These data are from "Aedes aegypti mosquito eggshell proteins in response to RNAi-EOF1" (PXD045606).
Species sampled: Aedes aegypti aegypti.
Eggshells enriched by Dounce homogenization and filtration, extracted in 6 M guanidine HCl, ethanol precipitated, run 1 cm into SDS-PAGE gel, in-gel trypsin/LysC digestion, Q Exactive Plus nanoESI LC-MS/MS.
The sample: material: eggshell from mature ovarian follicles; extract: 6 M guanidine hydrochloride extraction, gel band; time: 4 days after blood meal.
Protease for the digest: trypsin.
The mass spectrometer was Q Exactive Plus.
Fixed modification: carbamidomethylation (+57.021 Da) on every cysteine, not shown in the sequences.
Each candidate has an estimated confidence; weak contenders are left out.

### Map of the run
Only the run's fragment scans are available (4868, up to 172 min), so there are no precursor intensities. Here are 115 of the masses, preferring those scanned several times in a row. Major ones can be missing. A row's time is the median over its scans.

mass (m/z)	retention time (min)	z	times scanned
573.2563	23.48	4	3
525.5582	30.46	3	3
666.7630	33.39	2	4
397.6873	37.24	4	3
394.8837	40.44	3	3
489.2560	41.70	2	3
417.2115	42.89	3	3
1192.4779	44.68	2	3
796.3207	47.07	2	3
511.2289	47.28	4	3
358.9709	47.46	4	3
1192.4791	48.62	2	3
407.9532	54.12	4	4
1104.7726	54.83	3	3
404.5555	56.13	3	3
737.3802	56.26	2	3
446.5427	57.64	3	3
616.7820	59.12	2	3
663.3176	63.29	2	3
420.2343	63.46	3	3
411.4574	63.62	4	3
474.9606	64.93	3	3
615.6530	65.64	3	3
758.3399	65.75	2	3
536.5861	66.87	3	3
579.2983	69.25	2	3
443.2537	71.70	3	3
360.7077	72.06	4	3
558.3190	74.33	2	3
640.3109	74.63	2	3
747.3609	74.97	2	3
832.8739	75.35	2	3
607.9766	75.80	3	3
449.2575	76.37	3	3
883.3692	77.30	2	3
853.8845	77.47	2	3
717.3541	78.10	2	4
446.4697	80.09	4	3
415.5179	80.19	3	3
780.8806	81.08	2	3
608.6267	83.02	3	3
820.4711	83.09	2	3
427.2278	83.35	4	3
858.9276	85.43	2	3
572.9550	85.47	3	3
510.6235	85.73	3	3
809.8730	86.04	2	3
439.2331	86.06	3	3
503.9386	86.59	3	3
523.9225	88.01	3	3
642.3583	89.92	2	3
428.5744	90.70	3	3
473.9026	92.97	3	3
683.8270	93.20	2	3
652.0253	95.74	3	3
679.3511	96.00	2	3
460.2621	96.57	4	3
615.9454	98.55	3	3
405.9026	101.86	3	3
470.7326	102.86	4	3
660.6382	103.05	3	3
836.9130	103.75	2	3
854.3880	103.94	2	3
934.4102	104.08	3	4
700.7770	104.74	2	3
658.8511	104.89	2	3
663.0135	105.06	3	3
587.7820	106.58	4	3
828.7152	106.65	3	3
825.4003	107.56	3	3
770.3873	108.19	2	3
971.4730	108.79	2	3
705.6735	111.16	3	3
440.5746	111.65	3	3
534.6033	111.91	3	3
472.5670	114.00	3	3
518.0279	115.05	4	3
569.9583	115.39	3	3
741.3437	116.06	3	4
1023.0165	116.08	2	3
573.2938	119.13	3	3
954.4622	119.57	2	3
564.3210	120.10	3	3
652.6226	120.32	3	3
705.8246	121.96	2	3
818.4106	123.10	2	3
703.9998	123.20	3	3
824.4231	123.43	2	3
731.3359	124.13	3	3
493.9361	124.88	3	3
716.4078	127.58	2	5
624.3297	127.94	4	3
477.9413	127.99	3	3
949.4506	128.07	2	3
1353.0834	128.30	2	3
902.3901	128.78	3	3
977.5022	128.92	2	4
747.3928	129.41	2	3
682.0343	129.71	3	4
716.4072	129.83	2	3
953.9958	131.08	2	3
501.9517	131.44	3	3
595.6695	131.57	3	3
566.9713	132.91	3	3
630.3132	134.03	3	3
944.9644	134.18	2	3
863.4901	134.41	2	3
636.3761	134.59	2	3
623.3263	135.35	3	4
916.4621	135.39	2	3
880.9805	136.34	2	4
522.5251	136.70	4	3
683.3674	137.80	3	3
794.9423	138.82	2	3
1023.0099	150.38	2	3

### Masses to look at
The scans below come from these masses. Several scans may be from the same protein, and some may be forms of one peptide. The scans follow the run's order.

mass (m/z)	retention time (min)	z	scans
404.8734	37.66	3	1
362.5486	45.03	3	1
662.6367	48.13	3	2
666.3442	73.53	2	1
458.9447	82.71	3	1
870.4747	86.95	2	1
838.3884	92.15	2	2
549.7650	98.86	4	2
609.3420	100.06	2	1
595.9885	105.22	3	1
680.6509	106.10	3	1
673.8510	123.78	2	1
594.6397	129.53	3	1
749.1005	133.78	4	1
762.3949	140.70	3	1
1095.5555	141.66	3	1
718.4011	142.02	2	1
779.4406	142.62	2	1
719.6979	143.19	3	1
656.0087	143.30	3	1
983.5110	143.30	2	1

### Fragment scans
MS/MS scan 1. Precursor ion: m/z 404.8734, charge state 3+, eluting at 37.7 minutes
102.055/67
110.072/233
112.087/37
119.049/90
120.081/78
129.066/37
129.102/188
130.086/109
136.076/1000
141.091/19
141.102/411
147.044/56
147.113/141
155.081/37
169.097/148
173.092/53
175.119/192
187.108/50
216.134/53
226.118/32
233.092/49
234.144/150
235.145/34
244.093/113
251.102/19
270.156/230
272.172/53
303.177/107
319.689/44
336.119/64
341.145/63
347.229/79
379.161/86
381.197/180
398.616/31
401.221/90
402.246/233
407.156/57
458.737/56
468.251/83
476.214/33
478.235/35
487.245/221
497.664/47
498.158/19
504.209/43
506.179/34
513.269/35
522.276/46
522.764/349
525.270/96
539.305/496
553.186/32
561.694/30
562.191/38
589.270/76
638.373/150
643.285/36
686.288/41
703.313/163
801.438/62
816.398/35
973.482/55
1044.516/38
What each peak is: 175.119 [y(1)], 303.177 [y(2)], 402.246 [y(3)], 539.305 [y(4)], 270.156 [y(4) 2+], 638.373 [y(5)], 319.689 [y(5) 2+], 801.438 [y(6)], 401.221 [y(6) 2+], 458.737 [y(7) 2+], 973.482 [y(8)], 487.245 [y(8) 2+], 1044.516 [y(9)], 522.764 [y(9) 2+], 381.197 [y(10) 3+], 169.097 [b(2)], 522.276 [y(4)-NH3], 478.235 [y(8)-H2O 2+], 141.102 [a(2)], 129.066 [internal AG], 226.118 [internal PAG], 244.093 [internal AGD], 336.119 [internal GDY], 341.145 [internal PAGD], 407.156 [internal AGDY], 504.209 [internal PAGDY], 110.072 [immonium H], 112.087 [immonium R-NH3], 136.076 [immonium Y]
Top hit: APAGDYVHVQR
ID confidence: 99%
Other possibilities: nothing close
Source protein: AAEL000951-PA (AaeL_AAEL000951, A0A1S4EXF7)

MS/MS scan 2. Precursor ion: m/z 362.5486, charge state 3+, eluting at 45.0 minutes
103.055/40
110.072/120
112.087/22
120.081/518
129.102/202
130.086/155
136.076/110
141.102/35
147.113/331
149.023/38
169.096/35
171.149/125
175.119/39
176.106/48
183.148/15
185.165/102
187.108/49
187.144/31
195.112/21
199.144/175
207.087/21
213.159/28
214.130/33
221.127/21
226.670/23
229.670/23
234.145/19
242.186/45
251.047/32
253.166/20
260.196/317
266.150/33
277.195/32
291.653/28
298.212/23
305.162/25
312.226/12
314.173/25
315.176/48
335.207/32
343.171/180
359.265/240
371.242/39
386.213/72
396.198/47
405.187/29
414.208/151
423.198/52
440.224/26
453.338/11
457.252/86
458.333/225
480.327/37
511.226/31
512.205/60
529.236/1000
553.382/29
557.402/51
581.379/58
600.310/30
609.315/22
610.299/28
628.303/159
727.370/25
What each peak is: 147.113 [y(1)], 260.196 [y(2)], 359.265 [y(3)], 458.333 [y(4)], 229.670 [y(4) 2+], 557.402 [y(5)], 214.130 [b(2)], 343.171 [b(3)], 414.208 [b(4)], 529.236 [b(5)], 628.303 [b(6)], 727.370 [b(7)], 129.102 [y(1)-H2O], 130.086 [y(1)-NH3], 242.186 [y(2)-H2O], 396.198 [b(4)-H2O], 511.226 [b(5)-H2O], 512.205 [b(5)-NH3], 610.299 [b(6)-H2O], 315.176 [a(3)], 386.213 [a(4)], 600.310 [a(6)], 171.149 [internal VV-CO], 185.165 [internal VL-CO], 199.144 [internal VV], 213.159 [internal VL], 298.212 [internal VVV], 312.226 [internal VVL], 314.173 [internal DVV], 112.087 [immonium R-NH3]
Top hit: RGEADVVVLK
ID confidence: 99%
Other possibilities: nothing close
Source protein: Transferrin (Q16894)

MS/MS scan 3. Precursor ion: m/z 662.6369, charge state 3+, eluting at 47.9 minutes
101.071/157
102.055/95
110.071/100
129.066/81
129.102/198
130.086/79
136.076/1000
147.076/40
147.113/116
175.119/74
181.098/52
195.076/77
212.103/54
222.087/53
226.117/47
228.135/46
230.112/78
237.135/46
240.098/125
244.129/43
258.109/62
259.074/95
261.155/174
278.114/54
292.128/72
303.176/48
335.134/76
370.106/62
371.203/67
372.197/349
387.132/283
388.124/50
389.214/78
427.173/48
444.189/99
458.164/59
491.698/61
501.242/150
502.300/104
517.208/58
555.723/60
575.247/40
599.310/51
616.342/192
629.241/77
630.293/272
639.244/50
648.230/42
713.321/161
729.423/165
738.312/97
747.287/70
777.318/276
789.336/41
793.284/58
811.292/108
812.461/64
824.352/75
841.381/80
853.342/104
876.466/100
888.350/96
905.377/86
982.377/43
What each peak is: 147.113 [y(1)], 258.109 [b(2)], 129.102 [y(1)-H2O], 130.086 [y(1)-NH3], 240.098 [b(2)-H2O], 101.071 [a(1)], 230.112 [a(2)], 102.055 [immonium E], 110.071 [immonium H], 136.076 [immonium Y]
Top hit: QEMFDFYREVIDEHK
ID confidence: 40%
Other possibilities: nothing close
Source protein: AAEL004870-PA (CYP18A1, A0A1S4F8V6), if the peptide is right

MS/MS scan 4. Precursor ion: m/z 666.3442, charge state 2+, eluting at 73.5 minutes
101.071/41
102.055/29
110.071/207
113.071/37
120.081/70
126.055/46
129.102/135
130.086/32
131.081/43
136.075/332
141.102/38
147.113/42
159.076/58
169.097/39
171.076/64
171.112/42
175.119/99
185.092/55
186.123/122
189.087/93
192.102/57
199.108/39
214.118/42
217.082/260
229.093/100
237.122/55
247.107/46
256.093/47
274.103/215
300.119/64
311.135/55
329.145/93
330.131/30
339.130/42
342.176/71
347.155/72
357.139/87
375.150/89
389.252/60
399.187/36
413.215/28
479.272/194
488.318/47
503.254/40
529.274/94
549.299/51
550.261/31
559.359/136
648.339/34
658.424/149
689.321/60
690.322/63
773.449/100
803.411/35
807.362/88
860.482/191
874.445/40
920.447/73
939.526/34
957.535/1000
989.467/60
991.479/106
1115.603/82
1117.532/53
What each peak is: 175.119 [y(1)], 389.252 [y(3)], 488.318 [y(4)], 559.359 [y(5)], 658.424 [y(6)], 773.449 [y(7)], 860.482 [y(8)], 957.535 [y(9)], 479.272 [y(9) 2+], 1115.603 [y(11)], 217.082 [b(2)], 274.103 [b(3)], 375.150 [b(4)], 939.526 [y(9)-H2O], 549.299 [y(11)-H2O 2+], 256.093 [b(3)-H2O], 357.139 [b(4)-H2O], 189.087 [a(2)], 347.155 [a(4)], 131.081 [internal GT-CO], 159.076 [internal GT], 171.112 [internal VA], 185.092 [internal PS], 199.108 [internal TP], 300.119 [internal PSD], 399.187 [internal PSDV]
Top hit: TDGTPSDVAVTLR
ID confidence: 99%
Other possibilities: nothing close
Source protein: Alpha-galactosidase (AaeL_AAEL005460, A0A1S4FAL5)

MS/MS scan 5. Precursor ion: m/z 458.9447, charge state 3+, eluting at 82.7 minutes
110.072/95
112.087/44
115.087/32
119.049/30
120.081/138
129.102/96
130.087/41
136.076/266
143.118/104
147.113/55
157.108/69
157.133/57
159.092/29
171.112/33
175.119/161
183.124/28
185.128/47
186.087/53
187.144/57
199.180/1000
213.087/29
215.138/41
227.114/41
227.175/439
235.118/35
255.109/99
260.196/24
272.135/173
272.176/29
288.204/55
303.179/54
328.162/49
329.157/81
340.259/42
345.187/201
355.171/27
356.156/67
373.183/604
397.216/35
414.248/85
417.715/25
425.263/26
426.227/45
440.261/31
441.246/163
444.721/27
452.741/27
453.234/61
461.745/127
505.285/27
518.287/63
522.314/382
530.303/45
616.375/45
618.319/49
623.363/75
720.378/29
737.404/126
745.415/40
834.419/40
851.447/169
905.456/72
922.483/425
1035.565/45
What each peak is: 175.119 [y(1)], 288.204 [y(2)], 425.263 [y(3)], 522.314 [y(4)], 623.363 [y(5)], 737.404 [y(6)], 851.447 [y(7)], 426.227 [y(7) 2+], 922.483 [y(8)], 461.745 [y(8) 2+], 1035.565 [y(9)], 518.287 [y(9) 2+], 227.175 [b(2)], 340.259 [b(3)], 157.108 [y(1)-H2O], 505.285 [y(4)-NH3], 303.179 [y(5)-H2O 2+], 720.378 [y(6)-NH3], 834.419 [y(7)-NH3], 417.715 [y(7)-NH3 2+], 905.456 [y(8)-NH3], 452.741 [y(8)-H2O 2+], 453.234 [y(8)-NH3 2+], 199.180 [a(2)], 157.133 [internal IA-CO], 185.128 [internal IA], 186.087 [internal AN], 235.118 [internal PH], 110.072 [immonium H], 112.087 [immonium R-NH3]
Top hit: LIIIANNTPHLR
ID confidence: 99%
Other possibilities: nothing close
Source protein: Large ribosomal subunit protein eL30 (AaeL_AAEL005085, A6KVB4)

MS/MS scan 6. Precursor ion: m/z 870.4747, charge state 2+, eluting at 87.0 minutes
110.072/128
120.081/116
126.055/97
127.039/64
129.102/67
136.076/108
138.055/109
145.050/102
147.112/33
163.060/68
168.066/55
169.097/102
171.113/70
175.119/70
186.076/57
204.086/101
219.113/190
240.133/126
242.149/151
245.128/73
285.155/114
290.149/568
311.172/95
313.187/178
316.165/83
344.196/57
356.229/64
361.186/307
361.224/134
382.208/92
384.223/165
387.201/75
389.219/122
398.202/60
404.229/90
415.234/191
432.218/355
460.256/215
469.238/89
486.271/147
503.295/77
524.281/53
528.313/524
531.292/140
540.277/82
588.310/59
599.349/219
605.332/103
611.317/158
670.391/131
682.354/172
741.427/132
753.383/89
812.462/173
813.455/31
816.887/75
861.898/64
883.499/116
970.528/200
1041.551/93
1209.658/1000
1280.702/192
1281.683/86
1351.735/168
What each peak is: 147.112 [y(1)], 528.313 [y(6)], 599.349 [y(7)], 670.391 [y(8)], 741.427 [y(9)], 812.462 [y(10)], 883.499 [y(11)], 970.528 [y(12)], 1209.658 [y(15)], 605.332 [y(15) 2+], 1280.702 [y(16)], 1351.735 [y(17)], 219.113 [b(2)], 290.149 [b(3)], 389.219 [b(4)], 460.256 [b(5)], 531.292 [b(6)], 129.102 [y(1)-H2O], 361.224 [a(4)], 503.295 [a(6)], 169.097 [internal AP], 171.113 [internal AV], 240.133 [internal AAP], 242.149 [internal AAV], 285.155 [internal AAAA], 311.172 [internal AAPA], 313.187 [internal AAVA], 382.208 [internal PAAAA], 398.202 [internal PAASA], 469.238 [internal PAASAA], 120.081 [immonium F]
Top hit: FAAVAAPAASAAAAAPAAAAK
ID confidence: 99%
Other possibilities: nothing close
Source protein: 60S acidic ribosomal protein P0 (AaeL_AAEL010821, Q0IED3)

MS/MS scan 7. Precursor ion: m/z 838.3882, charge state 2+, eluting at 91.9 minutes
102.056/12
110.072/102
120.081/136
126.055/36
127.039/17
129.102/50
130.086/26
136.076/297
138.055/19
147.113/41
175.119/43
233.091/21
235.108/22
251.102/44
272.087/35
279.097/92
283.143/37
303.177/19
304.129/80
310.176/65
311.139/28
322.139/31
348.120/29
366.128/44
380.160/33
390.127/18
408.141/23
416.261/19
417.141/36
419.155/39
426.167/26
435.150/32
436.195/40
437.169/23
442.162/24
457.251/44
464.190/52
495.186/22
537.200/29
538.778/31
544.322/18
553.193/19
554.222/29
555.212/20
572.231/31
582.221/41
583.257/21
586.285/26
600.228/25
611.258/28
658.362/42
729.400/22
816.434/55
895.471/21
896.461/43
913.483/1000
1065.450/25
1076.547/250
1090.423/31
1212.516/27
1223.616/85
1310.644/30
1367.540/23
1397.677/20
What each peak is: 175.119 [y(1)], 303.177 [y(2)], 416.261 [y(3)], 544.322 [y(4)], 658.362 [y(5)], 729.400 [y(6)], 816.434 [y(7)], 913.483 [y(8)], 457.251 [y(8) 2+], 1076.547 [y(9)], 538.778 [y(9) 2+], 1223.616 [y(10)], 1310.644 [y(11)], 1397.677 [y(12)], 279.097 [b(2)], 366.128 [b(3)], 600.228 [b(5)], 895.471 [y(8)-H2O], 896.461 [y(8)-NH3], 348.120 [b(3)-H2O], 435.150 [b(4)-H2O], 582.221 [b(5)-H2O], 251.102 [a(2)], 572.231 [a(5)], 235.108 [internal SF], 283.143 [internal FY-CO], 304.129 [internal SSF-H2O], 311.139 [internal FY], 322.139 [internal SSF], 437.169 [internal DSSF], 120.081 [immonium F], 136.076 [immonium Y]
Top hit: YDSSFYPSANQLQR
ID confidence: 99%
Other possibilities: nothing close
Source protein: Uncharacterized protein (110675154, A0A6I8TZZ5)

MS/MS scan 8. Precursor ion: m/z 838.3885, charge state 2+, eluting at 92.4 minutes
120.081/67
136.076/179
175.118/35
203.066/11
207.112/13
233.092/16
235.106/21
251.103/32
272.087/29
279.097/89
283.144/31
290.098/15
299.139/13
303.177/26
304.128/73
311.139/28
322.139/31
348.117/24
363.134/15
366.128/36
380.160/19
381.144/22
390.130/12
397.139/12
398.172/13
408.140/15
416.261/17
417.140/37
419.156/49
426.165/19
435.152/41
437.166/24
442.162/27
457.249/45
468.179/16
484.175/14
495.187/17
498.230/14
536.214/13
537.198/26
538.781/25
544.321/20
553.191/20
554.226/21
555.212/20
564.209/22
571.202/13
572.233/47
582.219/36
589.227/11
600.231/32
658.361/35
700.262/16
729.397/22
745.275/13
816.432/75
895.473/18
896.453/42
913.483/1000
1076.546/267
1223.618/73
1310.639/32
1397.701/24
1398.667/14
Same precursor as scan 7. The peaks in common include that scan's y(6), y(7), y(8), y(8) 2+, y(9), y(9) 2+, y(10) and y(11).
What each peak is: 175.118 [y(1)], 303.177 [y(2)], 416.261 [y(3)], 544.321 [y(4)], 658.361 [y(5)], 729.397 [y(6)], 816.432 [y(7)], 913.483 [y(8)], 457.249 [y(8) 2+], 1076.546 [y(9)], 538.781 [y(9) 2+], 1223.618 [y(10)], 1310.639 [y(11)], 279.097 [b(2)], 366.128 [b(3)], 600.231 [b(5)], 895.473 [y(8)-H2O], 896.453 [y(8)-NH3], 348.117 [b(3)-H2O], 435.152 [b(4)-H2O], 582.219 [b(5)-H2O], 745.275 [b(6)-H2O], 251.103 [a(2)], 572.233 [a(5)], 203.066 [internal DS], 207.112 [internal SF-CO], 235.106 [internal SF], 272.087 [internal DSS-H2O], 283.144 [internal FY-CO], 290.098 [internal DSS], 304.128 [internal SSF-H2O], 311.139 [internal FY], 322.139 [internal SSF], 380.160 [internal SFY-H2O], 398.172 [internal SFY], 437.166 [internal DSSF], 498.230 [internal PSANQ], 120.081 [immonium F], 136.076 [immonium Y]
Top hit: YDSSFYPSANQLQR
ID confidence: 99%
Other possibilities: nothing close
Source protein: Uncharacterized protein (110675154, A0A6I8TZZ5)

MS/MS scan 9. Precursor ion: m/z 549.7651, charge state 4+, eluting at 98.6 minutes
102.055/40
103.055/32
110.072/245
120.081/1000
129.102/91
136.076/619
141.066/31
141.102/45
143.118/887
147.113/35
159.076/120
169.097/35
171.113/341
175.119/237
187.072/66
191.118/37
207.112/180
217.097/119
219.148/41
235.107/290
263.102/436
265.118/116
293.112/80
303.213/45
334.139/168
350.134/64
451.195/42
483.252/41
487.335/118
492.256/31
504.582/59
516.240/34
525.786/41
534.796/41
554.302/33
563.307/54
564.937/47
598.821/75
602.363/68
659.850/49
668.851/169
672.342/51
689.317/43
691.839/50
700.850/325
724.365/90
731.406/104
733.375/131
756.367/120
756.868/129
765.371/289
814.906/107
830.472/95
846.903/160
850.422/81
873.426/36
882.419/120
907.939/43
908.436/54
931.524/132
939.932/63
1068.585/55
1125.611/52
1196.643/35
What each peak is: 175.119 [y(1)], 303.213 [y(2)], 487.335 [y(4)], 602.363 [y(5)], 731.406 [y(6)], 830.472 [y(7)], 931.524 [y(8)], 1068.585 [y(9)], 534.796 [y(9) 2+], 1125.611 [y(10)], 563.307 [y(10) 2+], 1196.643 [y(11)], 598.821 [y(11) 2+], 672.342 [y(12) 2+], 700.850 [y(13) 2+], 765.371 [y(14) 2+], 846.903 [y(15) 2+], 564.937 [y(15) 3+], 882.419 [y(16) 2+], 939.932 [y(17) 2+], 171.113 [b(2)], 525.786 [y(9)-H2O 2+], 554.302 [y(10)-H2O 2+], 668.851 [y(13)-CH4SO 2+], 691.839 [y(13)-H2O 2+], 733.375 [y(14)-CH4SO 2+], 756.367 [y(14)-H2O 2+], 756.868 [y(14)-NH3 2+], 814.906 [y(15)-CH4SO 2+], 850.422 [y(16)-CH4SO 2+], 873.426 [y(16)-H2O 2+], 907.939 [y(17)-CH4SO 2+], 143.118 [a(2)], 159.076 [internal DA-CO], 187.072 [internal DA], 207.112 [internal AY-CO], 235.107 [internal AY], 263.102 [internal FD], 265.118 [internal YE-CO], 293.112 [internal YE], 334.139 [internal FDA], 350.134 [internal DAY], 102.055 [immonium E], 110.072 [immonium H], 120.081 [immonium F], 136.076 [immonium Y], 908.436 [y(17)-CH4SO 2+ 13C]
Top hit: AVFDAYEGM[+15.9949]AGHTVEDAIKR
ID confidence: 99%
Other possibilities: nothing close
Source protein: Annexin (AaeL_AAEL011302, A0A1S4FST7)

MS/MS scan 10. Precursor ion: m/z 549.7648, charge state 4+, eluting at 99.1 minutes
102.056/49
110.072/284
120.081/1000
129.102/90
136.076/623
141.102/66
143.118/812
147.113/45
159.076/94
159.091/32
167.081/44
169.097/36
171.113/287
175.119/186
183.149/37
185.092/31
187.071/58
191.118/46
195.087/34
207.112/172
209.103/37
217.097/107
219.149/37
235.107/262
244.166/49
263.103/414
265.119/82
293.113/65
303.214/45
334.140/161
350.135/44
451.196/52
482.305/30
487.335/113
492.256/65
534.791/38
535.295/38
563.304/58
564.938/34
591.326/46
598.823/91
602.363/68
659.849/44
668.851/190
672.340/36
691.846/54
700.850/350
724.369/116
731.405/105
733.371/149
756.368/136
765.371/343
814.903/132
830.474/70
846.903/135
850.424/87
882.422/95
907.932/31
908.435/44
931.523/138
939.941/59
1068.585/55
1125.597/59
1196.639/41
Same precursor as scan 9. Shared peaks include scan 9's y(11) 2+, y(12) 2+, y(13) 2+, y(14) 2+, y(15) 2+, y(15) 3+, y(16) 2+ and y(17) 2+.
What each peak is: 175.119 [y(1)], 303.214 [y(2)], 487.335 [y(4)], 602.363 [y(5)], 731.405 [y(6)], 830.474 [y(7)], 931.523 [y(8)], 1068.585 [y(9)], 534.791 [y(9) 2+], 1125.597 [y(10)], 563.304 [y(10) 2+], 1196.639 [y(11)], 598.823 [y(11) 2+], 672.340 [y(12) 2+], 700.850 [y(13) 2+], 765.371 [y(14) 2+], 846.903 [y(15) 2+], 564.938 [y(15) 3+], 882.422 [y(16) 2+], 939.941 [y(17) 2+], 171.113 [b(2)], 668.851 [y(13)-CH4SO 2+], 691.846 [y(13)-H2O 2+], 733.371 [y(14)-CH4SO 2+], 756.368 [y(14)-H2O 2+], 814.903 [y(15)-CH4SO 2+], 850.424 [y(16)-CH4SO 2+], 907.932 [y(17)-CH4SO 2+], 143.118 [a(2)], 159.076 [internal DA-CO], 187.071 [internal DA], 195.087 [internal GH], 207.112 [internal AY-CO], 235.107 [internal AY], 263.103 [internal FD], 265.119 [internal YE-CO], 293.113 [internal YE], 334.140 [internal FDA], 350.135 [internal DAY], 102.056 [immonium E], 110.072 [immonium H], 120.081 [immonium F], 136.076 [immonium Y], 535.295 [y(9) 2+ 13C], 908.435 [y(17)-CH4SO 2+ 13C]
Top hit: AVFDAYEGM[+15.9949]AGHTVEDAIKR
ID confidence: 99%
Other possibilities: nothing close
Source protein: Annexin (AaeL_AAEL011302, A0A1S4FST7)

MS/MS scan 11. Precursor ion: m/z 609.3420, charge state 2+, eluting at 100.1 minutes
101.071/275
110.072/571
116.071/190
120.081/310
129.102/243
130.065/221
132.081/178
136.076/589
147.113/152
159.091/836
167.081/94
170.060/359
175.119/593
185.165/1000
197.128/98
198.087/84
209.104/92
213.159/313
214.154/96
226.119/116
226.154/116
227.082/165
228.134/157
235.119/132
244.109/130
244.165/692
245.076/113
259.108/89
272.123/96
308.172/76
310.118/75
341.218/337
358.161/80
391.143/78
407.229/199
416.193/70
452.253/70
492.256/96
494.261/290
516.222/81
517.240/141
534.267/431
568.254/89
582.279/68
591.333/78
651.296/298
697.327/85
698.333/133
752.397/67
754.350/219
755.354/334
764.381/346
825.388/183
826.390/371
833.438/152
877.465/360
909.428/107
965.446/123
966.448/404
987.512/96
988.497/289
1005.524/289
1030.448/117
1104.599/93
What each peak is: 147.113 [y(1)], 244.165 [y(2)], 407.229 [y(3)], 651.296 [y(5)], 764.381 [y(6)], 877.465 [y(7)], 1005.524 [y(8)], 1104.599 [y(9)], 213.159 [b(2)], 341.218 [b(3)], 129.102 [y(1)-H2O], 226.154 [y(2)-H2O], 987.512 [y(8)-H2O], 988.497 [y(8)-NH3], 494.261 [y(8)-H2O 2+], 185.165 [a(2)], 358.161 [internal LDE], 101.071 [immonium Q], 136.076 [immonium Y]
Top hit: IVQLLDEYPK
ID confidence: 99%
Other possibilities: nothing close
Source protein: 60S acidic ribosomal protein P0 (AaeL_AAEL010821, Q0IED3)

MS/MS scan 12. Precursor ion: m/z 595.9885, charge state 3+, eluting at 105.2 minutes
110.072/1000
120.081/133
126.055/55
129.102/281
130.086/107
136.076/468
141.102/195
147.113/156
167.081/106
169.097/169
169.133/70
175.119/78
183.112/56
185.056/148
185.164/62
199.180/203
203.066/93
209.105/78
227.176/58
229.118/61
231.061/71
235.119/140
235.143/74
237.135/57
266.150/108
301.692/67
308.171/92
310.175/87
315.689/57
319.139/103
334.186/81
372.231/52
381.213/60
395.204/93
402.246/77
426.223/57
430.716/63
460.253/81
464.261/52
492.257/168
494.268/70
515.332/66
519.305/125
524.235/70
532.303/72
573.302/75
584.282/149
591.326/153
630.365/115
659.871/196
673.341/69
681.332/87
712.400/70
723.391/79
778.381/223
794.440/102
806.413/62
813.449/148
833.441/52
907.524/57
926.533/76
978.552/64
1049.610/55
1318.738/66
What each peak is: 147.113 [y(1)], 310.175 [y(2)], 381.213 [y(3)], 712.400 [y(6)], 813.449 [y(7)], 926.533 [y(8)], 532.303 [y(9) 2+], 630.365 [y(11) 2+], 519.305 [y(14) 3+], 231.061 [b(2)], 430.716 [b(8) 2+], 573.302 [b(11) 2+], 129.102 [y(1)-H2O], 130.086 [y(1)-NH3], 203.066 [a(2)], 334.186 [internal PVH], 110.072 [immonium H], 120.081 [immonium F], 136.076 [immonium Y]
Top hit: DDPAKPVHLTAFLAYK
ID confidence: 99%
Other possibilities: nothing close
Source protein: Ribosomal protein L3 (110678949, Q1HR77)

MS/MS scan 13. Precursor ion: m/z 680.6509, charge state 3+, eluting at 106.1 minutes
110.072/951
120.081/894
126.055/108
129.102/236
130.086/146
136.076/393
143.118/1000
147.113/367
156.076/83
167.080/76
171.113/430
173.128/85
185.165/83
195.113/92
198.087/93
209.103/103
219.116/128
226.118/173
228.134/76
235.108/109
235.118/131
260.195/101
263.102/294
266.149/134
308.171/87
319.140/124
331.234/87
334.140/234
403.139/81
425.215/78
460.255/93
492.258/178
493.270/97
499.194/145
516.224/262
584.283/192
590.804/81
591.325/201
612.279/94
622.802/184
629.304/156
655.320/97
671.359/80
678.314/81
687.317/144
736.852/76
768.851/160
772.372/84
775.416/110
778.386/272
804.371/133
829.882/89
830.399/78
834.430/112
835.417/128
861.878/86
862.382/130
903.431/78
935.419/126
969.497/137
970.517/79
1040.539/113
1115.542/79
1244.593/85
Relative to scan 10, the neutral mass is about 156.10 Da lighter. The peaks in common include that scan's b(2). Shifted by that mass: scan 10's y(2) to 147.113 (y(1) here), y(4) to 331.234 (y(3) here), y(8) to 775.416 (y(7) here), y(10) to 969.497 (y(9) here), y(11) to 1040.539 (y(10) here).
What each peak is: 147.113 [y(1)], 260.195 [y(2)], 331.234 [y(3)], 775.416 [y(7)], 969.497 [y(9)], 1040.539 [y(10)], 1244.593 [y(12)], 622.802 [y(12) 2+], 687.317 [y(13) 2+], 768.851 [y(14) 2+], 804.371 [y(15) 2+], 861.878 [y(16) 2+], 935.419 [y(17) 2+], 171.113 [b(2)], 129.102 [y(1)-H2O], 130.086 [y(1)-NH3], 590.804 [y(12)-CH4SO 2+], 655.320 [y(13)-CH4SO 2+], 678.314 [y(13)-H2O 2+], 736.852 [y(14)-CH4SO 2+], 772.372 [y(15)-CH4SO 2+], 829.882 [y(16)-CH4SO 2+], 143.118 [a(2)], 235.108 [internal AY], 263.102 [internal FD], 334.140 [internal FDA], 110.072 [immonium H], 120.081 [immonium F], 136.076 [immonium Y], 862.382 [y(16) 2+ 13C]
Top hit: AVFDAYEGM[+15.9949]AGHTVEDAIK
ID confidence: 99%
Other possibilities: nothing close
Source protein: Annexin (AaeL_AAEL011302, A0A1S4FST7)

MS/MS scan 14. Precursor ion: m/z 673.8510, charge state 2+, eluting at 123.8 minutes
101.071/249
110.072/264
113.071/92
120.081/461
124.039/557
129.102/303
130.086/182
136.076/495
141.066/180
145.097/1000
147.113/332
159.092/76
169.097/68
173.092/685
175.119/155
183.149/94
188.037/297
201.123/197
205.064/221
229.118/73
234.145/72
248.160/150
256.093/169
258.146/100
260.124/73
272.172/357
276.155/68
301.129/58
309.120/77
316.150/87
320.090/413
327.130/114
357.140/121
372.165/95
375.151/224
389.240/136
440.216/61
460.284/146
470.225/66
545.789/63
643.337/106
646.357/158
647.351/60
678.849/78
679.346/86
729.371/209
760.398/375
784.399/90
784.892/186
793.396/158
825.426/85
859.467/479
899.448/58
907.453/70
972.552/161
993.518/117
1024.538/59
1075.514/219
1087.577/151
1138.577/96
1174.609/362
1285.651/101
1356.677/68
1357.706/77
What each peak is: 147.113 [y(1)], 276.155 [y(2)], 389.240 [y(3)], 646.357 [y(5)], 760.398 [y(6)], 859.467 [y(7)], 972.552 [y(8)], 1087.577 [y(9)], 1174.609 [y(10)], 173.092 [b(2)], 260.124 [b(3)], 375.151 [b(4)], 129.102 [y(1)-H2O], 130.086 [y(1)-NH3], 258.146 [y(2)-H2O], 357.140 [b(4)-H2O], 470.225 [b(5)-H2O], 145.097 [a(2)], 316.150 [internal SDI], 372.165 [internal NWA], 159.092 [immonium W]
Top hit: TASDIVNWALEK
ID confidence: 99%
Other possibilities: nothing close
Source protein: Protein disulfide-isomerase A6 homolog (AaeL_AAEL010065, Q16U13)

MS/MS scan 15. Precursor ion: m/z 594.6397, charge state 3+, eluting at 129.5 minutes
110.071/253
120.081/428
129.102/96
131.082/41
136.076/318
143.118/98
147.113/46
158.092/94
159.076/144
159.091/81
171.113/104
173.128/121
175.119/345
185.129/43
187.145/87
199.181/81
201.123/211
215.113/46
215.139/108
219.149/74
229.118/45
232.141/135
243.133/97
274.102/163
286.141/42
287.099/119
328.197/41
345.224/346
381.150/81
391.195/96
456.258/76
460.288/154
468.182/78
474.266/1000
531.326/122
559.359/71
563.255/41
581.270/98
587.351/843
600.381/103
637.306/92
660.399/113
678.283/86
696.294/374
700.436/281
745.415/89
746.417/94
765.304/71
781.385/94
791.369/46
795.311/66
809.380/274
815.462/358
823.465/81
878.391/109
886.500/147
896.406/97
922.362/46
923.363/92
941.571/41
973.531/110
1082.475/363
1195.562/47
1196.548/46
What each peak is: 175.119 [y(1)], 232.141 [y(2)], 345.224 [y(3)], 474.266 [y(4)], 587.351 [y(5)], 700.436 [y(6)], 815.462 [y(7)], 886.500 [y(8)], 973.531 [y(9)], 381.150 [b(4)], 468.182 [b(5)], 581.270 [b(6)], 696.294 [b(7)], 809.380 [b(8)], 896.406 [b(9)], 1082.475 [b(11)], 1195.562 [b(12)], 158.092 [y(1)-NH3], 215.113 [y(2)-NH3], 328.197 [y(3)-NH3], 456.258 [y(4)-H2O], 563.255 [b(6)-H2O], 678.283 [b(7)-H2O], 791.369 [b(8)-H2O], 781.385 [a(8)], 131.082 [internal SA-CO], 143.118 [internal LG-CO], 159.076 [internal SA], 171.113 [internal LG], 173.128 [internal SL-CO], 201.123 [internal SL], 215.139 [internal IE-CO], 229.118 [internal LD], 243.133 [internal IE], 274.102 [internal SAD], 110.071 [immonium H]
Top hit: GGEHSLDISADLIELGR
ID confidence: 99%
Other possibilities: nothing close
Source protein: Uncharacterized protein (5566172, A0A1S4FA62)

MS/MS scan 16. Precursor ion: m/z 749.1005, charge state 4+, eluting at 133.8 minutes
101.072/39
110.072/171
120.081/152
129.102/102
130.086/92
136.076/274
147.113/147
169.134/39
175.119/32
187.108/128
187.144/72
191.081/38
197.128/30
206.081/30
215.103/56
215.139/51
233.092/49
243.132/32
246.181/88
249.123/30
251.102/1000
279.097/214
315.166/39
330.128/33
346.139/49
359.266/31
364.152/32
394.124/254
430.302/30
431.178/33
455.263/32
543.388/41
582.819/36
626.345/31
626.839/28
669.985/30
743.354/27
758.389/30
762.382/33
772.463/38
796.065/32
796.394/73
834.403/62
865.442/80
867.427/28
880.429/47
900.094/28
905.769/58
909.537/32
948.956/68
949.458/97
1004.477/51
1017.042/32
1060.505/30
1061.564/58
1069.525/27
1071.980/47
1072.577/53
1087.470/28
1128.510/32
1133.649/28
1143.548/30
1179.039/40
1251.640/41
What each peak is: 147.113 [y(1)], 246.181 [y(2)], 359.266 [y(3)], 430.302 [y(4)], 543.388 [y(5)], 772.463 [y(7)], 455.263 [y(8) 2+], 582.819 [y(11) 2+], 626.345 [y(12) 2+], 758.389 [y(14) 2+], 880.429 [y(16) 2+], 948.956 [y(17) 2+], 1069.525 [y(19) 2+], 762.382 [y(20) 3+], 796.065 [y(21) 3+], 834.403 [y(22) 3+], 867.427 [y(23) 3+], 905.769 [y(24) 3+], 279.097 [b(2)], 394.124 [b(3)], 129.102 [y(1)-H2O], 130.086 [y(1)-NH3], 1004.477 [y(18)-NH3 2+], 251.102 [a(2)], 187.108 [internal DV-CO], 215.103 [internal DV], 249.123 [internal TF], 330.128 [internal DVD], 346.139 [internal DTF-H2O], 364.152 [internal DTF], 431.178 [internal DVDT], 101.072 [immonium Q], 110.072 [immonium H], 120.081 [immonium F], 136.076 [immonium Y], 796.394 [y(21) 3+ 13C], 949.458 [y(17) 2+ 13C]
Top hit: DYDVDTFLQHEDYTSGPTHNDIALVK
ID confidence: 99%
Other possibilities: nothing close
Source protein: AAEL006585-PA (AaeL_AAEL006585, A0A1S4FDY6)

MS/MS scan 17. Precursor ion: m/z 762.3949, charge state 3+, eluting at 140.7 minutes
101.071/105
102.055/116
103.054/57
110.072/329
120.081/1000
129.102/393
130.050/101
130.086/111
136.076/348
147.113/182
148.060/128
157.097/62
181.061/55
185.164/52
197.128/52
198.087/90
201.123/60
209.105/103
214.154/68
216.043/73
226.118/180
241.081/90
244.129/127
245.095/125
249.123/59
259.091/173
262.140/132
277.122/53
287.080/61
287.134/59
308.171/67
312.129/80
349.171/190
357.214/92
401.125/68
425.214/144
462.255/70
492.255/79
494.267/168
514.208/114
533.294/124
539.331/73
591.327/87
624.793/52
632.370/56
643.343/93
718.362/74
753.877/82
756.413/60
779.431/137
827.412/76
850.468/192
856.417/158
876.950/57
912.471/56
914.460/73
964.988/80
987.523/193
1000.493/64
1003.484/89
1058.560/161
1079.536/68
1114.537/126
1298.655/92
What each peak is: 147.113 [y(1)], 262.140 [y(2)], 349.171 [y(3)], 462.255 [y(4)], 533.294 [y(5)], 779.431 [y(7)], 850.468 [y(8)], 987.523 [y(9)], 494.267 [y(9) 2+], 1058.560 [y(10)], 914.460 [y(17) 2+], 964.988 [y(18) 2+], 244.129 [b(2)], 357.214 [b(3)], 643.343 [b(6)], 1000.493 [b(9)], 1114.537 [b(10)], 1298.655 [b(12)], 718.362 [b(13) 2+], 753.877 [b(14) 2+], 827.412 [b(15) 2+], 876.950 [b(16) 2+], 912.471 [b(17) 2+], 129.102 [y(1)-H2O], 130.086 [y(1)-NH3], 308.171 [y(6)-NH3 2+], 226.118 [b(2)-H2O], 201.123 [internal LS], 209.105 [internal AH], 287.134 [internal TGQ], 101.071 [immonium Q], 102.055 [immonium E], 110.072 [immonium H], 120.081 [immonium F]
Top hit: KDITGQLEDNIAHAFVALSDK
ID confidence: 99%
Other possibilities: nothing close
Source protein: Transferrin (Q16894)

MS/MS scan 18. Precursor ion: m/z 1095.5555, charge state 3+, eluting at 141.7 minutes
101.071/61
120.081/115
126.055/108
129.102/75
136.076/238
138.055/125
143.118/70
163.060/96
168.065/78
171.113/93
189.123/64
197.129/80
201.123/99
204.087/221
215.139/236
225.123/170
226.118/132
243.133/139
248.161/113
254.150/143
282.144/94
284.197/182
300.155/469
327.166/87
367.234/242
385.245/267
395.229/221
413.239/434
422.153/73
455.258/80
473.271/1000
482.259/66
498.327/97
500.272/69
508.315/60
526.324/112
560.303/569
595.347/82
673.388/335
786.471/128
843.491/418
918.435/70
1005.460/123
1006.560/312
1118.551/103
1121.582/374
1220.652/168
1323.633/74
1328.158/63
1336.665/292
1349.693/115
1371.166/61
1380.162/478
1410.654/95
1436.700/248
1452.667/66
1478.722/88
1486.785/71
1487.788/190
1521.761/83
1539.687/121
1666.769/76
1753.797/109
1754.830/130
What each peak is: 248.161 [y(2)], 473.271 [y(4)], 560.303 [y(5)], 673.388 [y(6)], 786.471 [y(7)], 843.491 [y(8)], 1006.560 [y(9)], 1121.582 [y(10)], 1220.652 [y(11)], 1349.693 [y(12)], 1478.722 [y(13)], 1336.665 [y(23) 2+], 1380.162 [y(24) 2+], 1436.700 [y(25) 2+], 1521.761 [y(27) 2+], 243.133 [b(2)], 300.155 [b(3)], 413.239 [b(4)], 526.324 [b(5)], 129.102 [y(1)-H2O], 455.258 [y(4)-H2O], 1118.551 [y(19)-H2O 2+], 1328.158 [y(23)-NH3 2+], 1371.166 [y(24)-H2O 2+], 225.123 [b(2)-H2O], 282.144 [b(3)-H2O], 395.229 [b(4)-H2O], 508.315 [b(5)-H2O], 595.347 [b(6)-H2O], 215.139 [a(2)], 385.245 [a(4)], 498.327 [a(5)], 143.118 [internal LG-CO], 171.113 [internal LG], 201.123 [internal IS], 226.118 [internal PQ], 284.197 [internal LGL], 327.166 [internal PQT], 422.153 [internal YEE], 101.071 [immonium Q], 136.076 [immonium Y]
Top hit: ELGLISPTGYRVEDLYEEVDYGILSPQTK
ID confidence: 99%
Other possibilities: nothing close
Source protein: Alpha-galactosidase (AaeL_AAEL005460, A0A1S4FAL5)

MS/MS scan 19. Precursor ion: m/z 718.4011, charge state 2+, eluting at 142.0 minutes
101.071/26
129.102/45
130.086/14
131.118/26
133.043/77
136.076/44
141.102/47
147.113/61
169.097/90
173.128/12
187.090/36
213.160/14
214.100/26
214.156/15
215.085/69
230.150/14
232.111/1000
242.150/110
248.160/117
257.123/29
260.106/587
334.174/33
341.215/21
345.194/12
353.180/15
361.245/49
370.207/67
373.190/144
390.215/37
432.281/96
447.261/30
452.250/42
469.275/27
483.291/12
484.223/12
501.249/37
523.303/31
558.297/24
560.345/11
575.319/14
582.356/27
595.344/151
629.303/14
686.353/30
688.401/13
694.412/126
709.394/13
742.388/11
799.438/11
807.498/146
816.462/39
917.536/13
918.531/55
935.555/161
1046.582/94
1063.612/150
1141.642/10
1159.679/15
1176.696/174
What each peak is: 147.113 [y(1)], 248.160 [y(2)], 361.245 [y(3)], 432.281 [y(4)], 595.344 [y(5)], 694.412 [y(6)], 807.498 [y(7)], 935.555 [y(8)], 1063.612 [y(9)], 1176.696 [y(10)], 260.106 [b(2)], 373.190 [b(3)], 501.249 [b(4)], 629.303 [b(5)], 742.388 [b(6)], 129.102 [y(1)-H2O], 130.086 [y(1)-NH3], 230.150 [y(2)-H2O], 917.536 [y(8)-H2O], 918.531 [y(8)-NH3], 1046.582 [y(9)-NH3], 523.303 [y(9)-H2O 2+], 1159.679 [y(10)-NH3], 484.223 [b(4)-NH3], 133.043 [a(1)], 232.111 [a(2)], 345.194 [a(3)], 709.394 [p-H2O 2+], 213.160 [internal VL], 214.156 [internal LQ-CO], 242.150 [internal LQ], 257.123 [internal QQ], 334.174 [internal VYA], 341.215 [internal VLQ], 370.207 [internal LQQ], 447.261 [internal IVYA], 469.275 [internal VLQQ], 483.291 [internal LQQI], 101.071 [immonium Q], 136.076 [immonium Y]
Top hit: CVLQQIVYALTK
ID confidence: 99%
Other possibilities: nothing close
Source protein: Uncharacterized protein (110675154, A0A6I8TZZ5)

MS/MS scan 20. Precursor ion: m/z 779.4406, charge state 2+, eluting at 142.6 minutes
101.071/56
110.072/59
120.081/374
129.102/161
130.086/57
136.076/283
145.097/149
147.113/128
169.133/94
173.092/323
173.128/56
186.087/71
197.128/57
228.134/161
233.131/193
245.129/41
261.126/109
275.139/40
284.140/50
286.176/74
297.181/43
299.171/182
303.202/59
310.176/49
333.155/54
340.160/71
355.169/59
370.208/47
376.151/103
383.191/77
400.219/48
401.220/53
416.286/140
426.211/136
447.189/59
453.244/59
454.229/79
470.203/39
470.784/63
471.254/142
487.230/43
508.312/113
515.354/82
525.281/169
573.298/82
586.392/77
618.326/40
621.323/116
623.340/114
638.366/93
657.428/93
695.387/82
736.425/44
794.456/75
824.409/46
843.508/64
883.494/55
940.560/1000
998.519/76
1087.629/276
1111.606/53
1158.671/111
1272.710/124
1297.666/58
What each peak is: 147.113 [y(1)], 303.202 [y(3)], 416.286 [y(4)], 515.354 [y(5)], 586.392 [y(6)], 657.428 [y(7)], 843.508 [y(8)], 940.560 [y(9)], 470.784 [y(9) 2+], 1087.629 [y(10)], 1158.671 [y(11)], 1272.710 [y(12)], 173.092 [b(2)], 286.176 [b(3)], 400.219 [b(4)], 471.254 [b(5)], 618.326 [b(6)], 129.102 [y(1)-H2O], 130.086 [y(1)-NH3], 383.191 [b(4)-NH3], 453.244 [b(5)-H2O], 454.229 [b(5)-NH3], 145.097 [a(2)], 186.087 [internal NA], 228.134 [internal LN], 245.129 [internal FP], 284.140 [internal PW], 299.171 [internal ALN], 333.155 [internal NAF], 370.208 [internal ALNA], 426.211 [internal PWAA], 525.281 [internal PWAAV], 638.366 [internal PWAAVL], 120.081 [immonium F]
Top hit: TALNAFPWAAVLGVK
ID confidence: 99%
Other possibilities: nothing close
Source protein: AAEL006585-PA (AaeL_AAEL006585, A0A1S4FDY6)

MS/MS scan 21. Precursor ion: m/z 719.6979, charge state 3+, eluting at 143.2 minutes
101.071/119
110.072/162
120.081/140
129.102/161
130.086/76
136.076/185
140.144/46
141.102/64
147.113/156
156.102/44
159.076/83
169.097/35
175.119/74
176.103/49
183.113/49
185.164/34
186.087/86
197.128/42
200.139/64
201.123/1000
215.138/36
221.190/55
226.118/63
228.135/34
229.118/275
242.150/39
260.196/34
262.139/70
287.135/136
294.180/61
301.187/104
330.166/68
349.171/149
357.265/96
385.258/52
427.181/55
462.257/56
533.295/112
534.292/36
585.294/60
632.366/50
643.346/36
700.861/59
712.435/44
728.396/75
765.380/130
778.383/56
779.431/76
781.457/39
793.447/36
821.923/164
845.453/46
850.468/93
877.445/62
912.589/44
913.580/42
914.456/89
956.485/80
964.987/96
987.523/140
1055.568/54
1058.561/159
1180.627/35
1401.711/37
Against scan 17, this peptide measures about 128.09 Da lighter. The peaks in common include that scan's y(4), y(5), y(7), y(8), y(9), y(10), y(17) 2+ and y(18) 2+. Shifted by that mass: scan 17's b(3) to 229.118 (b(2) here).
What each peak is: 147.113 [y(1)], 262.139 [y(2)], 349.171 [y(3)], 462.257 [y(4)], 533.295 [y(5)], 632.366 [y(6)], 779.431 [y(7)], 850.468 [y(8)], 987.523 [y(9)], 1058.561 [y(10)], 643.346 [y(12) 2+], 700.861 [y(13) 2+], 765.380 [y(14) 2+], 821.923 [y(15) 2+], 914.456 [y(17) 2+], 964.987 [y(18) 2+], 229.118 [b(2)], 330.166 [b(3)], 129.102 [y(1)-H2O], 130.086 [y(1)-NH3], 877.445 [y(16)-NH3 2+], 956.485 [y(18)-NH3 2+], 201.123 [a(2)], 159.076 [internal TG], 186.087 [internal GQ], 197.128 [internal IT-H2O], 200.139 [internal NI-CO], 215.138 [internal IT], 228.135 [internal NI], 242.150 [internal QL], 287.135 [internal TGQ], 101.071 [immonium Q], 110.072 [immonium H], 120.081 [immonium F]
Top hit: DITGQLEDNIAHAFVALSDK
ID confidence: 99%
Other possibilities: nothing close
Source protein: Transferrin (Q16894)

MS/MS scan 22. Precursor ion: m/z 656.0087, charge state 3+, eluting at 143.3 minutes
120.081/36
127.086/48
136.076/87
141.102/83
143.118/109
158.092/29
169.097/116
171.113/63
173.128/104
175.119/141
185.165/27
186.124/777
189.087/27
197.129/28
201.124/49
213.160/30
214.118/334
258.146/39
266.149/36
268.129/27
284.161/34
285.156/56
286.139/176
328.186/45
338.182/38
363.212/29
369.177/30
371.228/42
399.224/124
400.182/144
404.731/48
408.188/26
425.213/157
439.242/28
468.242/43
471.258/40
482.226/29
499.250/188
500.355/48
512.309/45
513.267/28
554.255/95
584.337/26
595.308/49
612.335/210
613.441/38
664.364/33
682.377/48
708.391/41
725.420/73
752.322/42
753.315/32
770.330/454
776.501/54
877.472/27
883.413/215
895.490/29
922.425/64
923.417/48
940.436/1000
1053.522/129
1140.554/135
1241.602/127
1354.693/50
What each peak is: 175.119 [y(1)], 338.182 [y(2)], 425.213 [y(3)], 554.255 [y(4)], 770.330 [y(6)], 883.413 [y(7)], 940.436 [y(8)], 1053.522 [y(9)], 1140.554 [y(10)], 1241.602 [y(11)], 1354.693 [y(12)], 214.118 [b(2)], 285.156 [b(3)], 400.182 [b(4)], 499.250 [b(5)], 612.335 [b(6)], 725.420 [b(7)], 158.092 [y(1)-NH3], 408.188 [y(3)-NH3], 752.322 [y(6)-H2O], 922.425 [y(8)-H2O], 923.417 [y(8)-NH3], 268.129 [b(3)-NH3], 482.226 [b(5)-NH3], 595.308 [b(6)-NH3], 708.391 [b(7)-NH3], 895.490 [b(9)-H2O], 186.124 [a(2)], 471.258 [a(5)], 584.337 [a(6)], 143.118 [internal VA-CO], 171.113 [internal VA], 173.128 [internal SI-CO], 185.165 [internal VI-CO], 189.087 [internal TS], 201.124 [internal SI], 213.160 [internal VI], 258.146 [internal SIG], 286.139 [internal VAD], 328.186 [internal DVI], 371.228 [internal SIGL], 399.224 [internal ADVI], 136.076 [immonium Y]
Top hit: NVADVILTSIGLDTESYR
ID confidence: 99%
Other possibilities: nothing close
Source protein: AAEL005733-PB (AaeL_AAEL005733, Q178Y4)

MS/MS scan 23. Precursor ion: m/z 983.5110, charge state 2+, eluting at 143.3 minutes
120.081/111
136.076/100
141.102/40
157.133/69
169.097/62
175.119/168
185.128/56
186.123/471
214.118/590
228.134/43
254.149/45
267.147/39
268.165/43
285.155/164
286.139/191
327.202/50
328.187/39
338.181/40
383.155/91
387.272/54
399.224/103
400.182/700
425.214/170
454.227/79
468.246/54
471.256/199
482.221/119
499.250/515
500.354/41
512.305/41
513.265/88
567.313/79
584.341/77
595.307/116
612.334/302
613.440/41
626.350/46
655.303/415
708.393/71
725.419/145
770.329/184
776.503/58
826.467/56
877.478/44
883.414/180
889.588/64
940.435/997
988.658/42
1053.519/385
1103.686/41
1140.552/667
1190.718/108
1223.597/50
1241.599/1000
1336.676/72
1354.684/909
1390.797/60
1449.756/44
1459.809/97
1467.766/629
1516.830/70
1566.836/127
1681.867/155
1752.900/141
The same neutral mass as scan 22, at another charge and at about the same time. Recurring here: that scan's y(3), y(6), y(7), y(8), y(9), y(10), y(11) and y(12).
What each peak is: 175.119 [y(1)], 338.181 [y(2)], 425.214 [y(3)], 655.303 [y(5)], 770.329 [y(6)], 883.414 [y(7)], 940.435 [y(8)], 1053.519 [y(9)], 1140.552 [y(10)], 1241.599 [y(11)], 1354.684 [y(12)], 1467.766 [y(13)], 1566.836 [y(14)], 1681.867 [y(15)], 1752.900 [y(16)], 214.118 [b(2)], 285.155 [b(3)], 400.182 [b(4)], 499.250 [b(5)], 612.334 [b(6)], 725.419 [b(7)], 826.467 [b(8)], 1223.597 [y(11)-H2O], 1336.676 [y(12)-H2O], 1449.756 [y(13)-H2O], 267.147 [b(3)-H2O], 383.155 [b(4)-NH3], 482.221 [b(5)-NH3], 595.307 [b(6)-NH3], 708.393 [b(7)-NH3], 186.123 [a(2)], 471.256 [a(5)], 584.341 [a(6)], 286.139 [internal VAD], 328.187 [internal DVI], 399.224 [internal ADVI], 136.076 [immonium Y]
Top hit: NVADVILTSIGLDTESYR
ID confidence: 99%
Other possibilities: nothing close
Source protein: AAEL005733-PB (AaeL_AAEL005733, Q178Y4)

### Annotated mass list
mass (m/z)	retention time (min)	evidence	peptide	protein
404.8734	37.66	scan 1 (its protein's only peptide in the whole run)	APAGDYVHVQR	AAEL000951-PA (A0A1S4EXF7) (rests on one peptide)
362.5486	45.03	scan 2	RGEADVVVLK	Transferrin (Q16894)
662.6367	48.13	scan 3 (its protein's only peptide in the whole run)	QEMFDFYREVIDEHK (only a guess)	CYP18A1, if the peptide is right (rests on one peptide)
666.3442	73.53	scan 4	TDGTPSDVAVTLR	Alpha-galactosidase (A0A1S4FAL5)
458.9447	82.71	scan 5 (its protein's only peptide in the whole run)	LIIIANNTPHLR	Large ribosomal subunit protein eL30 (A6KVB4) (rests on one peptide)
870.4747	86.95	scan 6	FAAVAAPAASAAAAAPAAAAK	60S acidic ribosomal protein P0 (Q0IED3)
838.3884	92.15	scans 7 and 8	YDSSFYPSANQLQR	Uncharacterized protein (A0A6I8TZZ5)
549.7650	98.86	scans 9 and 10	AVFDAYEGM[+15.9949]AGHTVEDAIKR	Annexin (A0A1S4FST7)
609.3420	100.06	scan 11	IVQLLDEYPK	60S acidic ribosomal protein P0 (Q0IED3)
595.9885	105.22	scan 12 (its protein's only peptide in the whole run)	DDPAKPVHLTAFLAYK	Ribosomal protein L3 (Q1HR77) (rests on one peptide)
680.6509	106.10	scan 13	AVFDAYEGM[+15.9949]AGHTVEDAIK	Annexin (A0A1S4FST7)
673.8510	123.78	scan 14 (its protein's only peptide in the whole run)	TASDIVNWALEK	Protein disulfide-isomerase A6 homolog (Q16U13) (rests on one peptide)
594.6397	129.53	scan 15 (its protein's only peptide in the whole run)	GGEHSLDISADLIELGR	Uncharacterized protein (A0A1S4FA62) (rests on one peptide)
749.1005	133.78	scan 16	DYDVDTFLQHEDYTSGPTHNDIALVK	AAEL006585-PA (A0A1S4FDY6)
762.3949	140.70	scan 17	KDITGQLEDNIAHAFVALSDK	Transferrin (Q16894)
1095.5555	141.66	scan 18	ELGLISPTGYRVEDLYEEVDYGILSPQTK	Alpha-galactosidase (A0A1S4FAL5)
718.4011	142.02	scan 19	CVLQQIVYALTK	Uncharacterized protein (A0A6I8TZZ5)
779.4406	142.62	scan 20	TALNAFPWAAVLGVK	AAEL006585-PA (A0A1S4FDY6)
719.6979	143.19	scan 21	DITGQLEDNIAHAFVALSDK	Transferrin (Q16894)
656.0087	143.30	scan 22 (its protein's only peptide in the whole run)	NVADVILTSIGLDTESYR	AAEL005733-PB (Q178Y4) (rests on one peptide)
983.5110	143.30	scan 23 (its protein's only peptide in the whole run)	NVADVILTSIGLDTESYR	AAEL005733-PB (Q178Y4) (rests on one peptide)

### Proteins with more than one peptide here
- Scans 2, 17 and 21: 3 peptides of Transferrin (Q16894). These scans cover residues 422-431 and 559-579 of its 633 residues.
- Scans 4 and 18: 2 peptides of Alpha-galactosidase (AaeL_AAEL005460, A0A1S4FAL5). These scans cover residues 386-427 of its 463 residues.
- Scans 6 and 11: 2 peptides of 60S acidic ribosomal protein P0 (AaeL_AAEL010821, Q0IED3). These scans cover residues 17-26 and 275-295 of its 315 residues.
- Scans 7, 8 and 19: 2 peptides of Uncharacterized protein (110675154, A0A6I8TZZ5). These scans cover residues 47-60 and 113-124 of its 219 residues.
- Scans 9, 10 and 13: 2 peptides of Annexin (AaeL_AAEL011302, A0A1S4FST7). These scans cover residues 214-233 of its 325 residues.
- Scans 16 and 20: 2 peptides of AAEL006585-PA (AaeL_AAEL006585, A0A1S4FDY6). These scans cover residues 53-67 and 130-155 of its 304 residues.